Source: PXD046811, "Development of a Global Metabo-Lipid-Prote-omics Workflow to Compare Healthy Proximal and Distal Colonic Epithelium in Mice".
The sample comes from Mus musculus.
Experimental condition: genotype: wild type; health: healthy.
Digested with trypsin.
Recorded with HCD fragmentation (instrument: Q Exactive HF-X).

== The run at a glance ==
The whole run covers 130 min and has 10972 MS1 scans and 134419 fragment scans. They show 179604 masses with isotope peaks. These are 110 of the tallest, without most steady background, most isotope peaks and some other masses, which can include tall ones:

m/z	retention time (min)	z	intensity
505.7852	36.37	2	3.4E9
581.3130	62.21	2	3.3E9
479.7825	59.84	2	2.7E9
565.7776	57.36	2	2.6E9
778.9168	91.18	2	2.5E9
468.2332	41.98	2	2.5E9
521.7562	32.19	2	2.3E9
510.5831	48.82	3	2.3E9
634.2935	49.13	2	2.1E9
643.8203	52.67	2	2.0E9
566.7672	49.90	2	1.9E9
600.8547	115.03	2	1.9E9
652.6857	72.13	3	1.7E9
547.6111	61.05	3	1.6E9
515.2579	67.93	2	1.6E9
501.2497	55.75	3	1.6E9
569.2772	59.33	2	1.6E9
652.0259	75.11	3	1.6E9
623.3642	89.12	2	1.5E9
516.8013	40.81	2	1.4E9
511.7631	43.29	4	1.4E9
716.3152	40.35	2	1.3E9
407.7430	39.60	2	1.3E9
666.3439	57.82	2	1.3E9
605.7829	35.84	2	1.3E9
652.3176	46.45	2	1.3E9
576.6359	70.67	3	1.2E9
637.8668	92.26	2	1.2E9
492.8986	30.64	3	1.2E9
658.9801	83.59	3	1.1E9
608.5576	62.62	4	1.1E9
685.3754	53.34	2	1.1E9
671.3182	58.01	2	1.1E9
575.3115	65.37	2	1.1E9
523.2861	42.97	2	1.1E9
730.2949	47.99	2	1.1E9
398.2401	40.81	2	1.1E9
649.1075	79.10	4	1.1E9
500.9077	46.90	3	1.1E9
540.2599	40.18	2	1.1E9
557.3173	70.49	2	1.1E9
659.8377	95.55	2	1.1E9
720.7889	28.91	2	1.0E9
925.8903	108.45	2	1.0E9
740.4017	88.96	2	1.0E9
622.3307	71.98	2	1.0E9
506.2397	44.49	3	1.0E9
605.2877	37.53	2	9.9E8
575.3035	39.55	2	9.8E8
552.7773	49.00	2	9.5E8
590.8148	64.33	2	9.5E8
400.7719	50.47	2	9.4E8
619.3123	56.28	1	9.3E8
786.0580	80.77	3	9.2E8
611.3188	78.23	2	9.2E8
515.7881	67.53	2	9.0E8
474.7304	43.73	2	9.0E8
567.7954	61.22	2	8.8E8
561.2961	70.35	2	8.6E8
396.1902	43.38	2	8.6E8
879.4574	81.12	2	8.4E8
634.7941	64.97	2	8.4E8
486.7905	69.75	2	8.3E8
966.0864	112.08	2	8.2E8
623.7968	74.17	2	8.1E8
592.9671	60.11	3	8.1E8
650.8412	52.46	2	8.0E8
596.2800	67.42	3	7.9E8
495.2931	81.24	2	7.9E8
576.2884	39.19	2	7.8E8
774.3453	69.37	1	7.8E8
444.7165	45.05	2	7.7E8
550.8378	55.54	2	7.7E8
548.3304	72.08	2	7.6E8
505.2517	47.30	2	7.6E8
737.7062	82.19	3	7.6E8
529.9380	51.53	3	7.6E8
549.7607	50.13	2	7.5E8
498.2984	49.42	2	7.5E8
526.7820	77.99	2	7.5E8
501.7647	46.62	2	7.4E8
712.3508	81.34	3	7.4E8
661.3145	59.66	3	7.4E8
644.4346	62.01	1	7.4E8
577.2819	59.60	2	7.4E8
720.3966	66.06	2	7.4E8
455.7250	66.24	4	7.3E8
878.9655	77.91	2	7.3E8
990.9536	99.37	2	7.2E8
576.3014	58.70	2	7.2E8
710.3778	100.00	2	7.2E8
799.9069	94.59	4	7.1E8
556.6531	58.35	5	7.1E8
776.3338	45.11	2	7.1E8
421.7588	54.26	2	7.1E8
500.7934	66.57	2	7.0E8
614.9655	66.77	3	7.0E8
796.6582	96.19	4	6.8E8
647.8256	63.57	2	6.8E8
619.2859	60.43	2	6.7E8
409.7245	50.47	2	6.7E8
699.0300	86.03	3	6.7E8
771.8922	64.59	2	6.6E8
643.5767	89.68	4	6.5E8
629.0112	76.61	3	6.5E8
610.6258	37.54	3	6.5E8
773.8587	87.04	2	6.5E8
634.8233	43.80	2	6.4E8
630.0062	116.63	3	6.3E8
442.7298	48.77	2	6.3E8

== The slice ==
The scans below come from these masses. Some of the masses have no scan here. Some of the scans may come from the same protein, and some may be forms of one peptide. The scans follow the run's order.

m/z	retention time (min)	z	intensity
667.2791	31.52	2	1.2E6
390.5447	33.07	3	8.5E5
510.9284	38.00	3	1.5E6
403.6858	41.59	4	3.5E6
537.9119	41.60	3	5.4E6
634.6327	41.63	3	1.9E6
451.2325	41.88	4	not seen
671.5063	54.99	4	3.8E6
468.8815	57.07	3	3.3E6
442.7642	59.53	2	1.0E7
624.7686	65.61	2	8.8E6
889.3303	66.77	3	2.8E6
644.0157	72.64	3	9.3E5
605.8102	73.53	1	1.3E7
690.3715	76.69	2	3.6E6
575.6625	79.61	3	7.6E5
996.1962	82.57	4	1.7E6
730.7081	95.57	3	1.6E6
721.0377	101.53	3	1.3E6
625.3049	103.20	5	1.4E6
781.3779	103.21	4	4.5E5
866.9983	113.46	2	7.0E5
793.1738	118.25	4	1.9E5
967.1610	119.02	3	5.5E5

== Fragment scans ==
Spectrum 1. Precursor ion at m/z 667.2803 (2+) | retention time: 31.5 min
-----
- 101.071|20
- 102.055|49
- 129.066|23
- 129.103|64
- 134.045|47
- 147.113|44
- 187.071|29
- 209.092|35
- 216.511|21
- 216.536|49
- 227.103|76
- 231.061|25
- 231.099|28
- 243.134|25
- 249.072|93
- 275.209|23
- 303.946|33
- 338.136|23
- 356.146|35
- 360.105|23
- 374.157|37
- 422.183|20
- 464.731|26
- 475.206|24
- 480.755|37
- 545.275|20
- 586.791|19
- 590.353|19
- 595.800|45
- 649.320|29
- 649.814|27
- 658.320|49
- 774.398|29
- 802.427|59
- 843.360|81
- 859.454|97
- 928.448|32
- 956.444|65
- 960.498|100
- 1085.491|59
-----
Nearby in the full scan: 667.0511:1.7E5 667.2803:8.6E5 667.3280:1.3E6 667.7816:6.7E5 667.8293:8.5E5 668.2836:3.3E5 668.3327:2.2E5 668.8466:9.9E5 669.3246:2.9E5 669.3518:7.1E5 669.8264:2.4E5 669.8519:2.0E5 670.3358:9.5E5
Annotated peaks: 249.072 [y2] | 843.360 [b8] | 956.444 [b9] | 1085.491 [b10] | 102.055 [imm(E)] | 134.045 [y1] | 928.448 [a9] | 231.061 [y2-H2O] | 129.066 [b2] | 360.105 [y3-H2O] | 422.183 [b8²⁺] | 101.071 [a2]
Call: AGEEDRGQLEDD - highly likely, 90%
Source protein: LIM domain only 7 (Lmo7, A0AAQ4VMW3)

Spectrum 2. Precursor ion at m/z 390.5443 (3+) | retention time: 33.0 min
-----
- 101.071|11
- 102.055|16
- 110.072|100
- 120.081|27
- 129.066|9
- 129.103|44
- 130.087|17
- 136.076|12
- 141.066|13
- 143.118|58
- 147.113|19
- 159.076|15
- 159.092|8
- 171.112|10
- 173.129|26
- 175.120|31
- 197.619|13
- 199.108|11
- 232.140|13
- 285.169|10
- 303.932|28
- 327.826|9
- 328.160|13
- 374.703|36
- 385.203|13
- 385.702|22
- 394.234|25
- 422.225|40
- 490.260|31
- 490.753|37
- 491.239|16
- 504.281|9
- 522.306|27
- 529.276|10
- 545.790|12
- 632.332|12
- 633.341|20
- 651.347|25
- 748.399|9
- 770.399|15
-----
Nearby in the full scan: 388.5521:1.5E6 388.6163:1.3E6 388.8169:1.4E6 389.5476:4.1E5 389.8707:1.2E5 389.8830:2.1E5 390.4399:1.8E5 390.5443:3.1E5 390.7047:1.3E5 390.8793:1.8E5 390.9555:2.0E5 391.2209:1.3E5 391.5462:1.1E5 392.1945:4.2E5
Annotated peaks: 110.072 [imm(H)] | 422.225 [b4] | 374.703 [y6²⁺] | 175.120 [y1] | 522.306 [y4] | 394.234 [a4] | 651.347 [y5] | 633.341 [y5-H2O] | 102.055 [imm(E)] | 136.076 [imm(Y)] | 285.169 [b3] | 748.399 [y6]
Call: RGAHPEAYLR - almost certain, 99%
Source protein: N-acetylglucosamine-6-phosphate deacetylase (Amdhd2, Q8JZV7)

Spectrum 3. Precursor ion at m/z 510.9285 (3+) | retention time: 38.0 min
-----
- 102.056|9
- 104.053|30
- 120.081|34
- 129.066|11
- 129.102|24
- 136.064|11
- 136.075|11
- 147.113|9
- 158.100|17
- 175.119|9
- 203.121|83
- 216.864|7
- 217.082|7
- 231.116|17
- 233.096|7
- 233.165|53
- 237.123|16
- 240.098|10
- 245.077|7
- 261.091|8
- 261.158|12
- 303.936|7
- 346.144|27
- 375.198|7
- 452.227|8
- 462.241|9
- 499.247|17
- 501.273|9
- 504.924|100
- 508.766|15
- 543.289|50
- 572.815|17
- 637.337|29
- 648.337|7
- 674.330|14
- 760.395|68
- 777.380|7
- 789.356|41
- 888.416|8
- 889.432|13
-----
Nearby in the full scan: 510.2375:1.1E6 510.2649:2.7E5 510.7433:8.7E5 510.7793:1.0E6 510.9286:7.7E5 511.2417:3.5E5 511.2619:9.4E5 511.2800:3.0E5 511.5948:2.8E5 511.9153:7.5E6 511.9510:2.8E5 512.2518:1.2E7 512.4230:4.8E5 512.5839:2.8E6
Annotated peaks: 504.924 [precursor-H2O³⁺] | 637.337 [y9²⁺] | 572.815 [y8²⁺] | 508.766 [y7²⁺] | 240.098 [b2-H2O] | 102.056 [a1] | 175.119 [y1] | 452.227 [y6²⁺]
Call: EQEKLREEWQR - almost certain, 99%
Source protein: LIM domain only 7 (Lmo7, A0AAQ4VMW3)
Further peaks fit a co-eluting peptide: MVDMPANNK/2 at m/z 510.24, with 147.113 [y1] | 231.116 [b2] | 261.158 [y2] | 346.144 [b3] | 375.198 [y3] | 543.289 [y5] | 674.330 [y6] | 789.356 [y7]

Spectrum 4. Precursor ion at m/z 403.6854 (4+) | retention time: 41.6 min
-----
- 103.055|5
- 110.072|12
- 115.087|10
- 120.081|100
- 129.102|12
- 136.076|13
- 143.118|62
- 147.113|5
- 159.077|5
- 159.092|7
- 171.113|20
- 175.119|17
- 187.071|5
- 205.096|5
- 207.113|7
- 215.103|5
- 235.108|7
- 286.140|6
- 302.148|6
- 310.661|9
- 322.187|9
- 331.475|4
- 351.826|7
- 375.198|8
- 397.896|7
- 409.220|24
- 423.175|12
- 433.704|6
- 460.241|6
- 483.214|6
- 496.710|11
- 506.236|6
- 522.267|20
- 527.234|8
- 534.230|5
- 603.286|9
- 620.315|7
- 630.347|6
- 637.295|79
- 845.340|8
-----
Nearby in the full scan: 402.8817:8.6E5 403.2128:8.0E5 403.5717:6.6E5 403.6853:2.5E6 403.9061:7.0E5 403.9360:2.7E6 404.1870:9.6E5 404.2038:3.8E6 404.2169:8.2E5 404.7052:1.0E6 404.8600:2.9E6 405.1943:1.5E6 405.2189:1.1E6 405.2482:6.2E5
Annotated peaks: 120.081 [imm(F)] | 409.220 [y3] | 175.119 [y1] | 136.076 [imm(Y)] | 110.072 [imm(H)] | 496.710 [b8²⁺] | 310.661 [y5²⁺] | 322.187 [y2] | 603.286 [y5-NH3] | 620.315 [y5] | 207.113 [int(SF-CO)] | 235.108 [int(SF)] | 506.236 [y4-NH3] | 302.148 [y5-NH3²⁺] | 159.077 [int(GE-CO)] | 187.071 [int(GE)] | 205.096 [b2] | 331.475 [b8³⁺]
Call: FGEYHKDDPNSFR - highly likely, 90%
Source protein: Protein transport protein Sec23A (Sec23a, Q01405)
Further peaks fit a co-eluting peptide: AVDFAER/2 at m/z 404.20, with 171.113 [b2] | 286.140 [b3] | 375.198 [y3] | 522.267 [y4] | 637.295 [y5]

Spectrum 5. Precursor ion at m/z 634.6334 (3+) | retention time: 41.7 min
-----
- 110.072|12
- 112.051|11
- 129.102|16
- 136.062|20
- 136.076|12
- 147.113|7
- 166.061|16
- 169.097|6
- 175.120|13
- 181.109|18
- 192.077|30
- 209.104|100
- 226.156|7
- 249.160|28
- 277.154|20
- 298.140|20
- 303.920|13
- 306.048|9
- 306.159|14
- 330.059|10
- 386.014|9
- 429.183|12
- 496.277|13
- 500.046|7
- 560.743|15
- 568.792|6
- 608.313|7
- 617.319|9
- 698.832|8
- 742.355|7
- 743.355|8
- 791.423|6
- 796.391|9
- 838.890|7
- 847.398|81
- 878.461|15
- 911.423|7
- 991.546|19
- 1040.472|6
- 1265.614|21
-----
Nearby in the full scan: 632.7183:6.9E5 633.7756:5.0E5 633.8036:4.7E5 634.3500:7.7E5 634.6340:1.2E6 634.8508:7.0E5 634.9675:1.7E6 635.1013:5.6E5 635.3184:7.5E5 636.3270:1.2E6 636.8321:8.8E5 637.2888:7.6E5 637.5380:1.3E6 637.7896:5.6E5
Annotated peaks: 209.104 [b2] | 847.398 [y15²⁺] | 1265.614 [y11] | 298.140 [int(PAE)] | 181.109 [a2] | 306.159 [b3] | 175.120 [y1] | 110.072 [imm(H)] | 429.183 [int(PAEM)] | 796.391 [y7] | 698.832 [y12²⁺] | 226.156 [int(PK)] | 838.890 [y15-NH3²⁺] | 911.423 [y8] | 608.313 [y5] | 1040.472 [y9] | 169.097 [int(PA)]
Call: AHPAEMPKEDSTTFANR - almost certain, 99%
Source protein: LIM domain only 7 (Lmo7, A0AAQ4VMW3)

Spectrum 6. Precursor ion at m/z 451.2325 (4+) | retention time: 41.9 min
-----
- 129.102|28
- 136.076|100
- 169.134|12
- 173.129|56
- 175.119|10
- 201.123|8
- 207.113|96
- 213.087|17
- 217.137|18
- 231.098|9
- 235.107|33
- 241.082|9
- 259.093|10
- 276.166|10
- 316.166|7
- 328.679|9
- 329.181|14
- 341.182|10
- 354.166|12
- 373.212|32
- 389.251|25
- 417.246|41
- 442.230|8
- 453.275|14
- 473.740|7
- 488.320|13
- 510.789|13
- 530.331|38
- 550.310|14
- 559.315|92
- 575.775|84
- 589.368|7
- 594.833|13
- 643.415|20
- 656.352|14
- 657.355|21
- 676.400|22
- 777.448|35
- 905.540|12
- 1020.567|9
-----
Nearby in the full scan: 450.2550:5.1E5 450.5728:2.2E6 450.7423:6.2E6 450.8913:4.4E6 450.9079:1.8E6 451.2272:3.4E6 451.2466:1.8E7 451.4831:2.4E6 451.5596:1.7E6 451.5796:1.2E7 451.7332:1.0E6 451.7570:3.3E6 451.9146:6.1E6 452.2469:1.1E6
Annotated peaks: 175.119 [y1] | 316.166 [y5²⁺] | 473.740 [y8²⁺]
Call: EAPKIETSSLDGENRR - about even, 60%
Source protein: Nidogen-2 (Nid2, O88322), if the peptide is right
Further peaks fit a co-eluting peptide: YAPDKTSTVLTR/3 at m/z 451.25, with 235.107 [b2] | 276.166 [y2] | 389.251 [y3] | 488.320 [y4] | 589.368 [y5] | 676.400 [y6] | 777.448 [y7] | 905.540 [y8] | 1020.567 [y9]

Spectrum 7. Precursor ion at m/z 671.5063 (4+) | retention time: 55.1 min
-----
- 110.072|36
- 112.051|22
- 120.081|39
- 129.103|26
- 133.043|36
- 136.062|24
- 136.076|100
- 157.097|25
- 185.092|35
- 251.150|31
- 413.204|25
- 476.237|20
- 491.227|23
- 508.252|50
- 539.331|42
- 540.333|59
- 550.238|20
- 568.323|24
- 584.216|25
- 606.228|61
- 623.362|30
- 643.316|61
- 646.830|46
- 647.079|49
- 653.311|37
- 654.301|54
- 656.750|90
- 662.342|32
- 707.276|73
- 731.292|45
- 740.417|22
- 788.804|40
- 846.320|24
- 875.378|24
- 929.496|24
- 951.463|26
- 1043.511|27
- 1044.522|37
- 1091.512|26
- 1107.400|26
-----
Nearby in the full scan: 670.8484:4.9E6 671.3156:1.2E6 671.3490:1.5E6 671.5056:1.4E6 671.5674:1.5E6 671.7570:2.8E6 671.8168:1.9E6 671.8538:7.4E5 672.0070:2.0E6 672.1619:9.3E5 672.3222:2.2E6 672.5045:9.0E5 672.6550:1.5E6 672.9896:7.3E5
Annotated peaks: 136.076 [imm(Y)] | 656.750 [y10²⁺] | 707.276 [y11²⁺] | 606.228 [y9²⁺] | 731.292 [b6] | 788.804 [y12²⁺] | 120.081 [imm(F)] | 110.072 [imm(H)] | 133.043 [a1] | 1107.400 [b9] | 584.216 [b5] | 846.320 [y13²⁺] | 550.238 [y4]
Call: C[Carbamidomethyl]SQHAFC[Carbamidomethyl]TDYTTGFC[Carbamidomethyl]C[Carbamidomethyl]HC[Carbamidomethyl]QSR - highly likely, 90%
Source protein: Nidogen-2 (Nid2, O88322)

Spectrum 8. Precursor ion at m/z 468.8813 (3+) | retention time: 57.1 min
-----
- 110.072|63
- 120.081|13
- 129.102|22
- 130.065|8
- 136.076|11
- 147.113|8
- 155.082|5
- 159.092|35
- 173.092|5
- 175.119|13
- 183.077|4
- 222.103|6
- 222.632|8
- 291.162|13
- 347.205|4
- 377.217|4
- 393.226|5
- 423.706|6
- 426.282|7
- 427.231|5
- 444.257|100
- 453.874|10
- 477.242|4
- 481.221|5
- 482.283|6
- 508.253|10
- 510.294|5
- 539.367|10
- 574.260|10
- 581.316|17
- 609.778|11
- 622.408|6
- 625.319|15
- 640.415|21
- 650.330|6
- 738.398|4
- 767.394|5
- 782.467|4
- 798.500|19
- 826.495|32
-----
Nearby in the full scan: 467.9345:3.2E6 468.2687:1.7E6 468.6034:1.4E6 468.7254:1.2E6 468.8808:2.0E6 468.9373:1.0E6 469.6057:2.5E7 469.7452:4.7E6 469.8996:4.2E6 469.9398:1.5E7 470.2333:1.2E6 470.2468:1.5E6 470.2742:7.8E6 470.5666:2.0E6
Annotated peaks: 159.092 [imm(W)] | 175.119 [y1] | 609.778 [y9²⁺] | 574.260 [y8²⁺] | 423.706 [y6²⁺] | 481.221 [y7²⁺]
Call: WAWDQEEERR - highly likely, 90%
Source protein: LIM domain only 7 (Lmo7, A0AAQ4VMW3)
Further peaks fit a co-eluting peptide: RVGIITWHPTAR/3 at m/z 469.60, with 347.205 [y3] | 426.282 [b4] | 444.257 [y4] | 539.367 [b5] | 581.316 [y5] | 640.415 [b6] | 767.394 [y6] | 826.495 [b7]

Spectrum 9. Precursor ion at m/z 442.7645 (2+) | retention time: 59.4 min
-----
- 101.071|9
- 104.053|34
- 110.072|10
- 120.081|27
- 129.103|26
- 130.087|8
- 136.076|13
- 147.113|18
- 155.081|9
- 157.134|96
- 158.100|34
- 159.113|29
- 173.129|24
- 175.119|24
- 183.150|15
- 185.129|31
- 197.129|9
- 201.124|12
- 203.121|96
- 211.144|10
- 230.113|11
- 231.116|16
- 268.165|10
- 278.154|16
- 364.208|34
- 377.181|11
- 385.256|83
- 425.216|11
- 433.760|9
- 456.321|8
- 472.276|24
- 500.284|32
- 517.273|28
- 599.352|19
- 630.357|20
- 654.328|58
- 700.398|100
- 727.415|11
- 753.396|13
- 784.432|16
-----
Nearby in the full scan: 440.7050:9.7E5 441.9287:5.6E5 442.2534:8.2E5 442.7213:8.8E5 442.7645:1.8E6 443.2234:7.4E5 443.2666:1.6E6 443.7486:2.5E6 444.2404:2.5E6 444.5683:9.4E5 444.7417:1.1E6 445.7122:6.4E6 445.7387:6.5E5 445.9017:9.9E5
Annotated peaks: 700.398 [y6] | 157.134 [a2] | 385.256 [y3] | 500.284 [y4] | 185.129 [b2] | 175.119 [y1] | 599.352 [y5] | 268.165 [b3-H2O] | 433.760 [precursor-H2O²⁺]
Call: AITVDPIR - almost certain, 99%
Source protein: Nidogen-2 (Nid2, O88322)

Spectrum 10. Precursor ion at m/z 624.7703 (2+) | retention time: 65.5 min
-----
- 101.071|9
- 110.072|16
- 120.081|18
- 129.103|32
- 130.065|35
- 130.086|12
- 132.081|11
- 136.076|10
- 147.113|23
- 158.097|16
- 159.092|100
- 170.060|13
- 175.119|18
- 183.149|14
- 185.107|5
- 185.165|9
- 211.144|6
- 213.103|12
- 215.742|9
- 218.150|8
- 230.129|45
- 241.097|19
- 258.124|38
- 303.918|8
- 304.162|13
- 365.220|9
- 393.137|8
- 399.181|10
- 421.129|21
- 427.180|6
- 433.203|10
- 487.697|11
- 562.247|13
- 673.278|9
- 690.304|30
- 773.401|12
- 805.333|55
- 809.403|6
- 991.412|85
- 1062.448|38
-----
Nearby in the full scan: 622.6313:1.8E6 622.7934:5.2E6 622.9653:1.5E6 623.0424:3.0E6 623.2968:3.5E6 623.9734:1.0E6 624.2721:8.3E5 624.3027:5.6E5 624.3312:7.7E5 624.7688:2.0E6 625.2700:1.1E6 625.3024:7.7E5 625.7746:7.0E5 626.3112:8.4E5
Annotated peaks: 159.092 [imm(W)] | 991.412 [y7] | 805.333 [y6] | 230.129 [a2] | 258.124 [b2] | 1062.448 [y8] | 690.304 [y5] | 175.119 [y1] | 562.247 [y4] | 304.162 [y2] | 487.697 [y7-NH3²⁺] | 433.203 [y3] | 673.278 [y5-NH3] | 101.071 [imm(Q)]
Call: WAWDQEEER - almost certain, 99%
Source protein: LIM domain only 7 (Lmo7, A0AAQ4VMW3)

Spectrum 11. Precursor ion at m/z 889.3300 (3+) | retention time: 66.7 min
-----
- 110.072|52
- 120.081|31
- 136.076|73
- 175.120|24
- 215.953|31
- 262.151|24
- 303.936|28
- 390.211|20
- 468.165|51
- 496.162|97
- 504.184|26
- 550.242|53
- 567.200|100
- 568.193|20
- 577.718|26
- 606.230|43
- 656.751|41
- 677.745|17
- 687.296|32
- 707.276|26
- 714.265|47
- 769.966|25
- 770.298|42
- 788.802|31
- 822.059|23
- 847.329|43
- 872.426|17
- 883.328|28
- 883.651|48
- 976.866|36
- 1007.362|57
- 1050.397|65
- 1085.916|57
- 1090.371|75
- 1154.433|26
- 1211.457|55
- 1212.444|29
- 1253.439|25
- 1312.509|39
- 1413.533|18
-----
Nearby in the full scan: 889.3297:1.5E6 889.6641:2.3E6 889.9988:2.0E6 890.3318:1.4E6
Compared with scan 7, this peptide measures about 17.03 Da lighter. Recurring here: scan 7's y4, y9²⁺, y10²⁺, y11²⁺ and y12²⁺. Shifted by that mass: that scan's b5 to 567.200, b6 to 714.265, b9 to 1090.371.
Annotated peaks: 567.200 [b5] | 496.162 [b4] | 1090.371 [b9] | 136.076 [imm(Y)] | 1050.397 [y16²⁺] | 1085.916 [y17²⁺] | 1007.362 [y7] | 1211.457 [y9] | 550.242 [y4] | 110.072 [imm(H)] | 468.165 [a4] | 883.651 [precursor-NH3³⁺] | 714.265 [b6] | 606.230 [y9²⁺] | 847.329 [y6] | 770.298 [y18³⁺+i] | 656.751 [y10²⁺] | 1312.509 [y10] | 976.866 [y15²⁺] | 687.296 [y5] | 120.081 [imm(F)] | 788.802 [y12²⁺] | 883.328 [precursor-H2O³⁺] | 1154.433 [y8] | 707.276 [y11²⁺] | 577.718 [y8²⁺] | 504.184 [y7²⁺] | 1253.439 [b10] | 769.966 [y18³⁺] | 262.151 [y2] | 175.120 [y1] | 390.211 [y3] | 1413.533 [y11] | 677.745 [b11²⁺]
Call: C[Carbamidomethyl]SQ[Ammonia-loss]HAFC[Carbamidomethyl]TDYTTGFC[Carbamidomethyl]C[Carbamidomethyl]HC[Carbamidomethyl]QSR - more likely than not, 70%
Source protein: Nidogen-2 (Nid2, O88322), if the peptide is right

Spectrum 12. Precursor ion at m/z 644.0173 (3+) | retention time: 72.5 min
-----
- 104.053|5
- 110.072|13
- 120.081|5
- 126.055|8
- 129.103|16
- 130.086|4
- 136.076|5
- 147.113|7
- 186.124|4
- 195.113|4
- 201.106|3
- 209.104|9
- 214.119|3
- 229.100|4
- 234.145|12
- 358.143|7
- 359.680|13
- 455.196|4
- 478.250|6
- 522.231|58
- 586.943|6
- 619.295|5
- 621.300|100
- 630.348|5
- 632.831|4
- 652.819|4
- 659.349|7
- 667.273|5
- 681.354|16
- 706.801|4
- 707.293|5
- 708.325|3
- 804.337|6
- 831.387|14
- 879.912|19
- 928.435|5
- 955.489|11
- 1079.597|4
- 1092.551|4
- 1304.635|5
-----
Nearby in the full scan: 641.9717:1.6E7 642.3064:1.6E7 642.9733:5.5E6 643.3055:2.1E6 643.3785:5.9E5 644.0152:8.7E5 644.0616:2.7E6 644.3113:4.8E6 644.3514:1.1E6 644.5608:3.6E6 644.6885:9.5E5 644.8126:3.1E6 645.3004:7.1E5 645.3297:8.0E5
Annotated peaks: 681.354 [y12²⁺] | 110.072 [imm(H)] | 104.053 [imm(M)] | 632.831 [y11²⁺]
Call: KMLPVPPPEVHASMQLR - about even, 60%
Source protein: Glutathione S-transferase theta-2 (Gstt2, Q61133), if the peptide is right

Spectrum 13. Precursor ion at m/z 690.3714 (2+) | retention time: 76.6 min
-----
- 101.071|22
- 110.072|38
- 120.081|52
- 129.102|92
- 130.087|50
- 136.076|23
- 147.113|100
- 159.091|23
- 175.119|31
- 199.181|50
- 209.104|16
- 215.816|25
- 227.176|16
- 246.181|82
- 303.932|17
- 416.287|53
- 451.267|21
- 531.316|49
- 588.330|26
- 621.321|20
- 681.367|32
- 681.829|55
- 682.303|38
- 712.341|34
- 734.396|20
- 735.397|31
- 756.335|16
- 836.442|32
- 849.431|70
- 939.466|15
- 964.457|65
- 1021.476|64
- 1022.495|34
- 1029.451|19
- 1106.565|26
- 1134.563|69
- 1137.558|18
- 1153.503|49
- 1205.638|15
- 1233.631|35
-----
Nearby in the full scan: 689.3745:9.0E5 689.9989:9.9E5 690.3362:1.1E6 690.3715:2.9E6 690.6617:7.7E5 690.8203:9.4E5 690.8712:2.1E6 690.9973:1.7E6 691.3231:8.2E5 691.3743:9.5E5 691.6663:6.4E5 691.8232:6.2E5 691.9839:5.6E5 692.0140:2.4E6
Annotated peaks: 147.113 [y1] | 129.102 [y1-H2O] | 246.181 [y2] | 849.431 [b7] | 1134.563 [b10] | 964.457 [b8] | 1021.476 [b9] | 416.287 [y4] | 120.081 [imm(F)] | 130.087 [y1-NH3] | 531.316 [y5] | 1233.631 [b11] | 681.367 [precursor-H2O²⁺] | 1106.565 [a10] | 621.321 [b5] | 734.396 [b6] | 1205.638 [a11]
Call: RFSMVIDN[Deamidated]GIVK - almost certain, 99%
Source protein: Peroxiredoxin-5, mitochondrial (Prdx5, P99029)

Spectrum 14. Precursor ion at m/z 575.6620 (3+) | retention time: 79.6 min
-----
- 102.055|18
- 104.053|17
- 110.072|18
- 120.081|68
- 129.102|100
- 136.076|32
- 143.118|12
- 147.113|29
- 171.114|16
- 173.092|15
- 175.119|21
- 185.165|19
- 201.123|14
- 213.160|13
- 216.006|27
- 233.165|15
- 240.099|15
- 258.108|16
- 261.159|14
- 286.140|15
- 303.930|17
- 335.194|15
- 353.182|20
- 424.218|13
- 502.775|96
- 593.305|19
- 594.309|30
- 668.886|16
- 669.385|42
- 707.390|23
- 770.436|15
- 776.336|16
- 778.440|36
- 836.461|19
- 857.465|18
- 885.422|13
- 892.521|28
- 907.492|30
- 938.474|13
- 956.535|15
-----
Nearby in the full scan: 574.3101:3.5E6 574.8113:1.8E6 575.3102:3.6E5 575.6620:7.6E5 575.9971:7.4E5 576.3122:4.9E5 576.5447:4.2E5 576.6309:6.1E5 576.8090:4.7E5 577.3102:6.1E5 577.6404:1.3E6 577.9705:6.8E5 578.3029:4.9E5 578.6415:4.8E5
Annotated peaks: 120.081 [imm(F)] | 669.385 [y5] | 175.119 [y1] | 102.055 [imm(E)] | 110.072 [imm(H)] | 857.465 [y7] | 335.194 [y5²⁺] | 956.535 [y8] | 286.140 [int(SPT)] | 770.436 [y6]
Call: KSPTLLEVSTPHFLR - highly likely, 90%
Source protein: Potassium voltage-gated channel subfamily KQT member 1 (Kcnq1, P97414)

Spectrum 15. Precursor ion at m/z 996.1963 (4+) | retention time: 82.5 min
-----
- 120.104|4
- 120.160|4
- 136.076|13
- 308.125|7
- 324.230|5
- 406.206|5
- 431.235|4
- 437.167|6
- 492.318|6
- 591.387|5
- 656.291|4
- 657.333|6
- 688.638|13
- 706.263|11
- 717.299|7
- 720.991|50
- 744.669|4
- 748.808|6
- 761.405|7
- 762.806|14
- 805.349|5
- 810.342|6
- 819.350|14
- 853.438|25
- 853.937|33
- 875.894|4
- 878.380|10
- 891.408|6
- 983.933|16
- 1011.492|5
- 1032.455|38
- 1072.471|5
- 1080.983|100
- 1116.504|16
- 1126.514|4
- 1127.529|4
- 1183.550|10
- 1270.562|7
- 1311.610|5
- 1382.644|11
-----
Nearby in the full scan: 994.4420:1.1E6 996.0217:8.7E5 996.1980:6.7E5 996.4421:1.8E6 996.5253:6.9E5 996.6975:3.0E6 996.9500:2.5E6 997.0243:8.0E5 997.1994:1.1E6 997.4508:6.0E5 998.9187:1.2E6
Annotated peaks: 1080.983 [y20²⁺] | 720.991 [y20³⁺] | 1032.455 [y19²⁺] | 983.933 [y18²⁺] | 1116.504 [y21²⁺] | 819.350 [b14²⁺] | 762.806 [b13²⁺] | 136.076 [imm(Y)] | 688.638 [y19³⁺] | 706.263 [b12²⁺] | 878.380 [y16²⁺] | 1270.562 [y12] | 308.125 [b3] | 437.167 [b4] | 657.333 [y6] | 810.342 [b14-H2O²⁺] | 1072.471 [y20-NH3²⁺] | 406.206 [int(PPPN)] | 744.669 [y21³⁺] | 1126.514 [y10] | 431.235 [y4] | 656.291 [y18³⁺] | 875.894 [b15²⁺]
Call: SGYEFADDQHTC[Carbamidomethyl]ILIAPPPNPC[Carbamidomethyl]LDGSHTC[Carbamidomethyl]APEGQAR - highly likely, 90%
Source protein: Nidogen-2 (Nid2, O88322)

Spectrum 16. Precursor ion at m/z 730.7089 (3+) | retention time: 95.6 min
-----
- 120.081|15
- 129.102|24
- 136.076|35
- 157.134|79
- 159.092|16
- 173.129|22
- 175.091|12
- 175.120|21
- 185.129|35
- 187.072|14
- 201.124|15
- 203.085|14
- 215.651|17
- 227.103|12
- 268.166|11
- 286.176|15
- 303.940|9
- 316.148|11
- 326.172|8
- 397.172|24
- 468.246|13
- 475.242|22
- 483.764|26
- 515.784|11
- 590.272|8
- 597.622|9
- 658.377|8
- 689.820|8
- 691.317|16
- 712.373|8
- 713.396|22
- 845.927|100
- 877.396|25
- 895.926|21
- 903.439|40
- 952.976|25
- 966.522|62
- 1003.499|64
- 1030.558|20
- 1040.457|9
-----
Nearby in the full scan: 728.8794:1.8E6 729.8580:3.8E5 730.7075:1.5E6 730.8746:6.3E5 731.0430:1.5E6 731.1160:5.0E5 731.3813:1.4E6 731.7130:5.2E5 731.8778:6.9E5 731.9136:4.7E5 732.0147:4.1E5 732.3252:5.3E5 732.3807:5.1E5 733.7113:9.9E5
Annotated peaks: 845.927 [y13²⁺] | 157.134 [a2] | 1003.499 [y16²⁺] | 903.439 [y14²⁺] | 136.076 [imm(Y)] | 185.129 [b2] | 952.976 [y15²⁺] | 877.396 [y6] | 475.242 [y3] | 173.129 [int(TV-CO)] | 175.120 [y1] | 159.092 [imm(W)] | 691.317 [y5] | 201.124 [int(TV)] | 286.176 [b3] | 268.166 [b3-H2O] | 316.148 [int(TVD)] | 1040.457 [y7] | 590.272 [y4] | 326.172 [int(DPI)]
Call: AITVDPIRGNLYWTDWNR - almost certain, 99%
Source protein: Nidogen-2 (Nid2, O88322)

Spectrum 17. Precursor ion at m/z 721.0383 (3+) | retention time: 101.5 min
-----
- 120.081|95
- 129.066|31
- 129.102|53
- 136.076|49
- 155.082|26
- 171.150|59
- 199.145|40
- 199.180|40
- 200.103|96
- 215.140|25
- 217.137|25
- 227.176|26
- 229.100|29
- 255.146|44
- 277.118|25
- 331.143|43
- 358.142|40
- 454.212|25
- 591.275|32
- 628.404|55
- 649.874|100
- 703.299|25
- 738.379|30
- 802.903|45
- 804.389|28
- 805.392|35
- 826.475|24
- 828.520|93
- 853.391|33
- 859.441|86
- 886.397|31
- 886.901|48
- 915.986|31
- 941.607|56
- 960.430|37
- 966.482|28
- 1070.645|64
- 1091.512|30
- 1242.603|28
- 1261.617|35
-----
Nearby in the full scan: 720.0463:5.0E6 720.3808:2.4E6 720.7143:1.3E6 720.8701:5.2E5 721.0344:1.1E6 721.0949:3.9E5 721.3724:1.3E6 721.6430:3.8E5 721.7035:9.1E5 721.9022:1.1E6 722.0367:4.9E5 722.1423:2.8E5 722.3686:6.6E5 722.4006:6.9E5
Annotated peaks: 200.103 [b3] | 120.081 [imm(F)] | 859.441 [y14²⁺] | 129.102 [y1-H2O] | 136.076 [imm(Y)] | 802.903 [y13²⁺] | 331.143 [b4] | 1261.617 [y10] | 591.275 [y4] | 129.066 [b2] | 915.986 [y15²⁺] | 1091.512 [y8] | 738.379 [y12²⁺] | 454.212 [y3]
Call: GAAMIIETLGLSYHLHC[Carbamidomethyl]FK - almost certain, 99%
Source protein: LIM domain only 7 (Lmo7, A0AAQ4VMW3)
Further peaks fit a co-eluting peptide: GSPMEISLPIALSK/2 at m/z 721.90, with 628.404 [y6] | 828.520 [y8] | 941.607 [y9] | 1070.645 [y10]

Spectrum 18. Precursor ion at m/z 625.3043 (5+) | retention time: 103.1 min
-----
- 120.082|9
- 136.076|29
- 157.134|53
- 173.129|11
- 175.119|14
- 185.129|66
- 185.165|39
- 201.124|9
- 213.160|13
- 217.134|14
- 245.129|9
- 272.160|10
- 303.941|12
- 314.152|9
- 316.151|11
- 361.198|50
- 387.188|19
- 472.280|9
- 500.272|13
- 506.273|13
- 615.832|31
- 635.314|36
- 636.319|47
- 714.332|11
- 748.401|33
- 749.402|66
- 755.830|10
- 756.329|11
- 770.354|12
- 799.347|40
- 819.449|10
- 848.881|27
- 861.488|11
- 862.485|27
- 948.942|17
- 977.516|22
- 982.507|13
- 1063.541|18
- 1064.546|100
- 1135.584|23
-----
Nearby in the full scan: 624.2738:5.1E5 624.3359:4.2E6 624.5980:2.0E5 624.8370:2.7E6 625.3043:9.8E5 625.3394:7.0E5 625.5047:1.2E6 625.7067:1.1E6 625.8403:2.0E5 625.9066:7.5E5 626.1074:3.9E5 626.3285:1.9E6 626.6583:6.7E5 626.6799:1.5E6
Annotated peaks: 361.198 [y2] | 799.347 [y12²⁺] | 185.165 [a2] | 136.076 [imm(Y)] | 848.881 [y13²⁺] | 948.942 [y15²⁺] | 175.119 [y1] | 982.507 [b8] | 213.160 [b2] | 756.329 [y11²⁺+i] | 714.332 [y5] | 819.449 [b7] | 755.830 [y11²⁺] | 120.082 [imm(F)]
Call: VIQNHLNYPFSIVSYADHFYHTDWR - highly likely, 90%
Source protein: Nidogen-2 (Nid2, O88322)

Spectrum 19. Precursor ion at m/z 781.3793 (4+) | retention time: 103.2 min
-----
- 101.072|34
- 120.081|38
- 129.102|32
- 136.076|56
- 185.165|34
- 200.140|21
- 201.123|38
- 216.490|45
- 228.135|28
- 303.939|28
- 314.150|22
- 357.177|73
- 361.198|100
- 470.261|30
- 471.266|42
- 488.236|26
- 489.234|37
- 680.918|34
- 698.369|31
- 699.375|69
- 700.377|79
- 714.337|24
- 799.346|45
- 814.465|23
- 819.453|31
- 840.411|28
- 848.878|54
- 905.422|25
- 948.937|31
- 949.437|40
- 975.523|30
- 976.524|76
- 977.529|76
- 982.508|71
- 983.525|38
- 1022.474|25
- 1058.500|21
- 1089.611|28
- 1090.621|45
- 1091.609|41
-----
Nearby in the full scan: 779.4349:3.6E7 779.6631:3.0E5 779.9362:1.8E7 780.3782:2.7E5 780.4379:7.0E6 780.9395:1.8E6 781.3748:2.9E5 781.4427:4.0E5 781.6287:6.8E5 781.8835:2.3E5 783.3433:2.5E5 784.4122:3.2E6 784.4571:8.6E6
Same neutral mass as scan 18, in a different charge state and at about the same time. Recurring here: scan 18's b7, b8, y2, y5, y12²⁺, y13²⁺ and y15²⁺.
Annotated peaks: 361.198 [y2] | 982.508 [b8] | 136.076 [imm(Y)] | 848.878 [y13²⁺] | 799.346 [y12²⁺] | 949.437 [y15²⁺+i] | 120.081 [imm(F)] | 101.072 [imm(Q)] | 185.165 [a2] | 948.937 [y15²⁺] | 819.453 [b7] | 1022.474 [y16²⁺] | 905.422 [y14²⁺] | 714.337 [y5]
Call: VIQNHLNYPFSIVSYADHFYHTDWR - highly likely, 90%
Source protein: Nidogen-2 (Nid2, O88322)

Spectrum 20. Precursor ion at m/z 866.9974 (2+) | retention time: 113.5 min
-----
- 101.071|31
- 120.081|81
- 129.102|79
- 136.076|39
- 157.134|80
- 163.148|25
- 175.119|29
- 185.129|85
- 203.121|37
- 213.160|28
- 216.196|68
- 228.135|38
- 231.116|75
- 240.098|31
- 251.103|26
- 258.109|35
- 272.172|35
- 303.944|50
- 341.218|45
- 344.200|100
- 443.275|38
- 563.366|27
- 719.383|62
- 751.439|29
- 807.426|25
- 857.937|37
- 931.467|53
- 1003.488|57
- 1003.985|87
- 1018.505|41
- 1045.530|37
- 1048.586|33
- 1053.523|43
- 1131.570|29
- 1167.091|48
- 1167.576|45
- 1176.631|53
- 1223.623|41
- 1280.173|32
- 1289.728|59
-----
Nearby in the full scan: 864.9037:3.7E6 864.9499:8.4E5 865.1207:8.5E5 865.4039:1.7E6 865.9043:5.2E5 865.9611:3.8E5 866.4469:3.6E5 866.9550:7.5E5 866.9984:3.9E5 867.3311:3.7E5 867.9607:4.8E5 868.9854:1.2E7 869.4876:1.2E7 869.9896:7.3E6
Annotated peaks: 344.200 [b3] | 120.081 [imm(F)] | 231.116 [b2] | 1289.728 [y10] | 1176.631 [y9] | 341.218 [int(VLQ)] | 443.275 [b4] | 203.121 [a2] | 1048.586 [y8] | 101.071 [imm(Q)] | 751.439 [y12²⁺] | 175.119 [y1] | 563.366 [y4] | 807.426 [y6]
Call: MVLVLQQLEDKFLR picked at isotope +1 - almost certain, 99%
Source protein: Glutathione S-transferase theta-2 (Gstt2, Q61133)

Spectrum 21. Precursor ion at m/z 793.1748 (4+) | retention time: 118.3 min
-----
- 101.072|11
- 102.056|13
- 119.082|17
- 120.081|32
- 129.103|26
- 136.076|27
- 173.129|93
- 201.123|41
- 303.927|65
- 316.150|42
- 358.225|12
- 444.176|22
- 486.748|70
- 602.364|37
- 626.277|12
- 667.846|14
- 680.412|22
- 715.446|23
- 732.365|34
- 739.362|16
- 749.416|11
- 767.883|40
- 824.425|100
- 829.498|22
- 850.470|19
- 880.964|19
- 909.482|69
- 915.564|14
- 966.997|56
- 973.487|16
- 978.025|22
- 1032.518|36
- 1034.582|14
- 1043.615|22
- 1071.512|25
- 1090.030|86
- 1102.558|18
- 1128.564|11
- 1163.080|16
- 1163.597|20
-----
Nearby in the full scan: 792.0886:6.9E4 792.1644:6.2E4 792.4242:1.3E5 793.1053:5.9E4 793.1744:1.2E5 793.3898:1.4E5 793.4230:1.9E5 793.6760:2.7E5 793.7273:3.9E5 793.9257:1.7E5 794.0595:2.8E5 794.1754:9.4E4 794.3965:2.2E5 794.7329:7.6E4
Annotated peaks: 602.364 [y6] | 732.365 [b6] | 120.081 [imm(F)] | 129.103 [y1-H2O] | 1071.512 [b19²⁺] | 715.446 [y7] | 978.025 [y18²⁺] | 1102.558 [b10] | 1163.080 [b21-NH3²⁺] | 1034.582 [y19²⁺] | 915.564 [y9] | 102.056 [a1] | 358.225 [y7²⁺] | 101.072 [imm(Q)]
Call: ERVEAFLGAELC[Carbamidomethyl]QEAHSTILSILGQAAKK - highly likely, 90%
Source protein: Glutathione S-transferase theta-2 (Gstt2, Q61133)

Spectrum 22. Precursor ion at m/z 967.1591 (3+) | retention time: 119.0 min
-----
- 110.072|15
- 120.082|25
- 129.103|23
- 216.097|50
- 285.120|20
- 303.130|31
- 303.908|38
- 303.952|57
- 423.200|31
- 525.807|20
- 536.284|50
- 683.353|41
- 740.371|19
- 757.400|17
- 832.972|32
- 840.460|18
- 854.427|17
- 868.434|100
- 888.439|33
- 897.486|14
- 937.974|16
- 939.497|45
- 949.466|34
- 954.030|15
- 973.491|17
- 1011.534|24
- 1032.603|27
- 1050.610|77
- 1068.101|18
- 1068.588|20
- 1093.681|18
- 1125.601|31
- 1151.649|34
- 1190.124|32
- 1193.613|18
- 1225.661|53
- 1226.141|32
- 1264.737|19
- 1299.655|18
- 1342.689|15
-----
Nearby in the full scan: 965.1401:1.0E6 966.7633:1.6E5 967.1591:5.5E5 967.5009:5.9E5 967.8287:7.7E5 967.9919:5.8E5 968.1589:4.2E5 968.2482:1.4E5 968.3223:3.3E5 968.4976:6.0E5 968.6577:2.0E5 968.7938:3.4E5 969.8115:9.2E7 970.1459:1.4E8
Annotated peaks: 1050.610 [y9] | 1225.661 [y22²⁺] | 216.097 [b2] | 1151.649 [y10] | 832.972 [y15²⁺] | 1190.124 [y21²⁺] | 303.130 [b3] | 1125.601 [y20²⁺] | 1032.603 [y9-H2O] | 120.082 [imm(F)] | 1011.534 [y18²⁺] | 285.120 [b3-H2O] | 525.807 [y9²⁺] | 1264.737 [y11] | 1068.101 [y19²⁺] | 840.460 [y7] | 954.030 [y17²⁺] | 110.072 [imm(H)] | 1342.689 [y24²⁺] | 897.486 [y16²⁺]
Call: TNSFAEDLDLEGETLLTPITHVSQLR - almost certain, 99%
Source protein: Potassium voltage-gated channel subfamily KQT member 1 (Kcnq1, P97414)

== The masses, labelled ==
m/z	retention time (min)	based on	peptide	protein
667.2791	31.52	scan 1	AGEEDRGQLEDD	Lmo7
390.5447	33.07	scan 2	RGAHPEAYLR	Amdhd2
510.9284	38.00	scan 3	EQEKLREEWQR	Lmo7
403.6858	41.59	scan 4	FGEYHKDDPNSFR	Sec23a
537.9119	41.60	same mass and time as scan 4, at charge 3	FGEYHKDDPNSFR	Sec23a
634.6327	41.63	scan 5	AHPAEMPKEDSTTFANR	Lmo7
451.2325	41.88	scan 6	EAPKIETSSLDGENRR (uncertain)	Nid2, if the peptide is right
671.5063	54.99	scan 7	C[Carbamidomethyl]SQHAFC[Carbamidomethyl]TDYTTGFC[Carbamidomethyl]C[Carbamidomethyl]HC[Carbamidomethyl]QSR	Nid2
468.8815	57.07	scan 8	WAWDQEEERR	Lmo7
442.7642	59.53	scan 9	AITVDPIR	Nid2
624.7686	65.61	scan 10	WAWDQEEER	Lmo7
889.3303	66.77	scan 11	C[Carbamidomethyl]SQ[Ammonia-loss]HAFC[Carbamidomethyl]TDYTTGFC[Carbamidomethyl]C[Carbamidomethyl]HC[Carbamidomethyl]QSR (uncertain)	Nid2, if the peptide is right
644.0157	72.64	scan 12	KMLPVPPPEVHASMQLR (uncertain)	Gstt2, if the peptide is right
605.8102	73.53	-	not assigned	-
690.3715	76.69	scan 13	RFSMVIDN[Deamidated]GIVK	Prdx5
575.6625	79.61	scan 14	KSPTLLEVSTPHFLR	Kcnq1
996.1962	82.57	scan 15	SGYEFADDQHTC[Carbamidomethyl]ILIAPPPNPC[Carbamidomethyl]LDGSHTC[Carbamidomethyl]APEGQAR	Nid2
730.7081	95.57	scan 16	AITVDPIRGNLYWTDWNR	Nid2
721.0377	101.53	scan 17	GAAMIIETLGLSYHLHC[Carbamidomethyl]FK	Lmo7
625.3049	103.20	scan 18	VIQNHLNYPFSIVSYADHFYHTDWR	Nid2
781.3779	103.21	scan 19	VIQNHLNYPFSIVSYADHFYHTDWR	Nid2
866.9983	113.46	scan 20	MVLVLQQLEDKFLR picked at isotope +1	Gstt2
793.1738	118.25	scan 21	ERVEAFLGAELC[Carbamidomethyl]QEAHSTILSILGQAAKK	Gstt2
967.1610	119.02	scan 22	TNSFAEDLDLEGETLLTPITHVSQLR	Kcnq1

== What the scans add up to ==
- Scans 1, 3, 5, 8, 10 and 17: 6 peptides of LIM domain only 7 (Lmo7, A0AAQ4VMW3). These scans cover residues 783-799, 1231-1240, 1260-1270, 1325-1336 and 1654-1672 of its 1713 residues.
- Scans 7, 9, 15, 16, 18 and 19: 5 peptides of Nidogen-2 (Nid2, O88322). These scans cover residues 518-538, 854-889, 1261-1278 and 1338-1362 of its 1403 residues. Scans 6 and 11 may belong here too.
- Scans 14 and 22: 2 peptides of Potassium voltage-gated channel subfamily KQT member 1 (Kcnq1, P97414). These scans cover residues 466-506 of its 668 residues.
- Scans 20 and 21: 2 peptides of Glutathione S-transferase theta-2 (Gstt2, Q61133). These scans cover residues 139-152 and 195-223 of its 244 residues. Scan 12 may belong here too.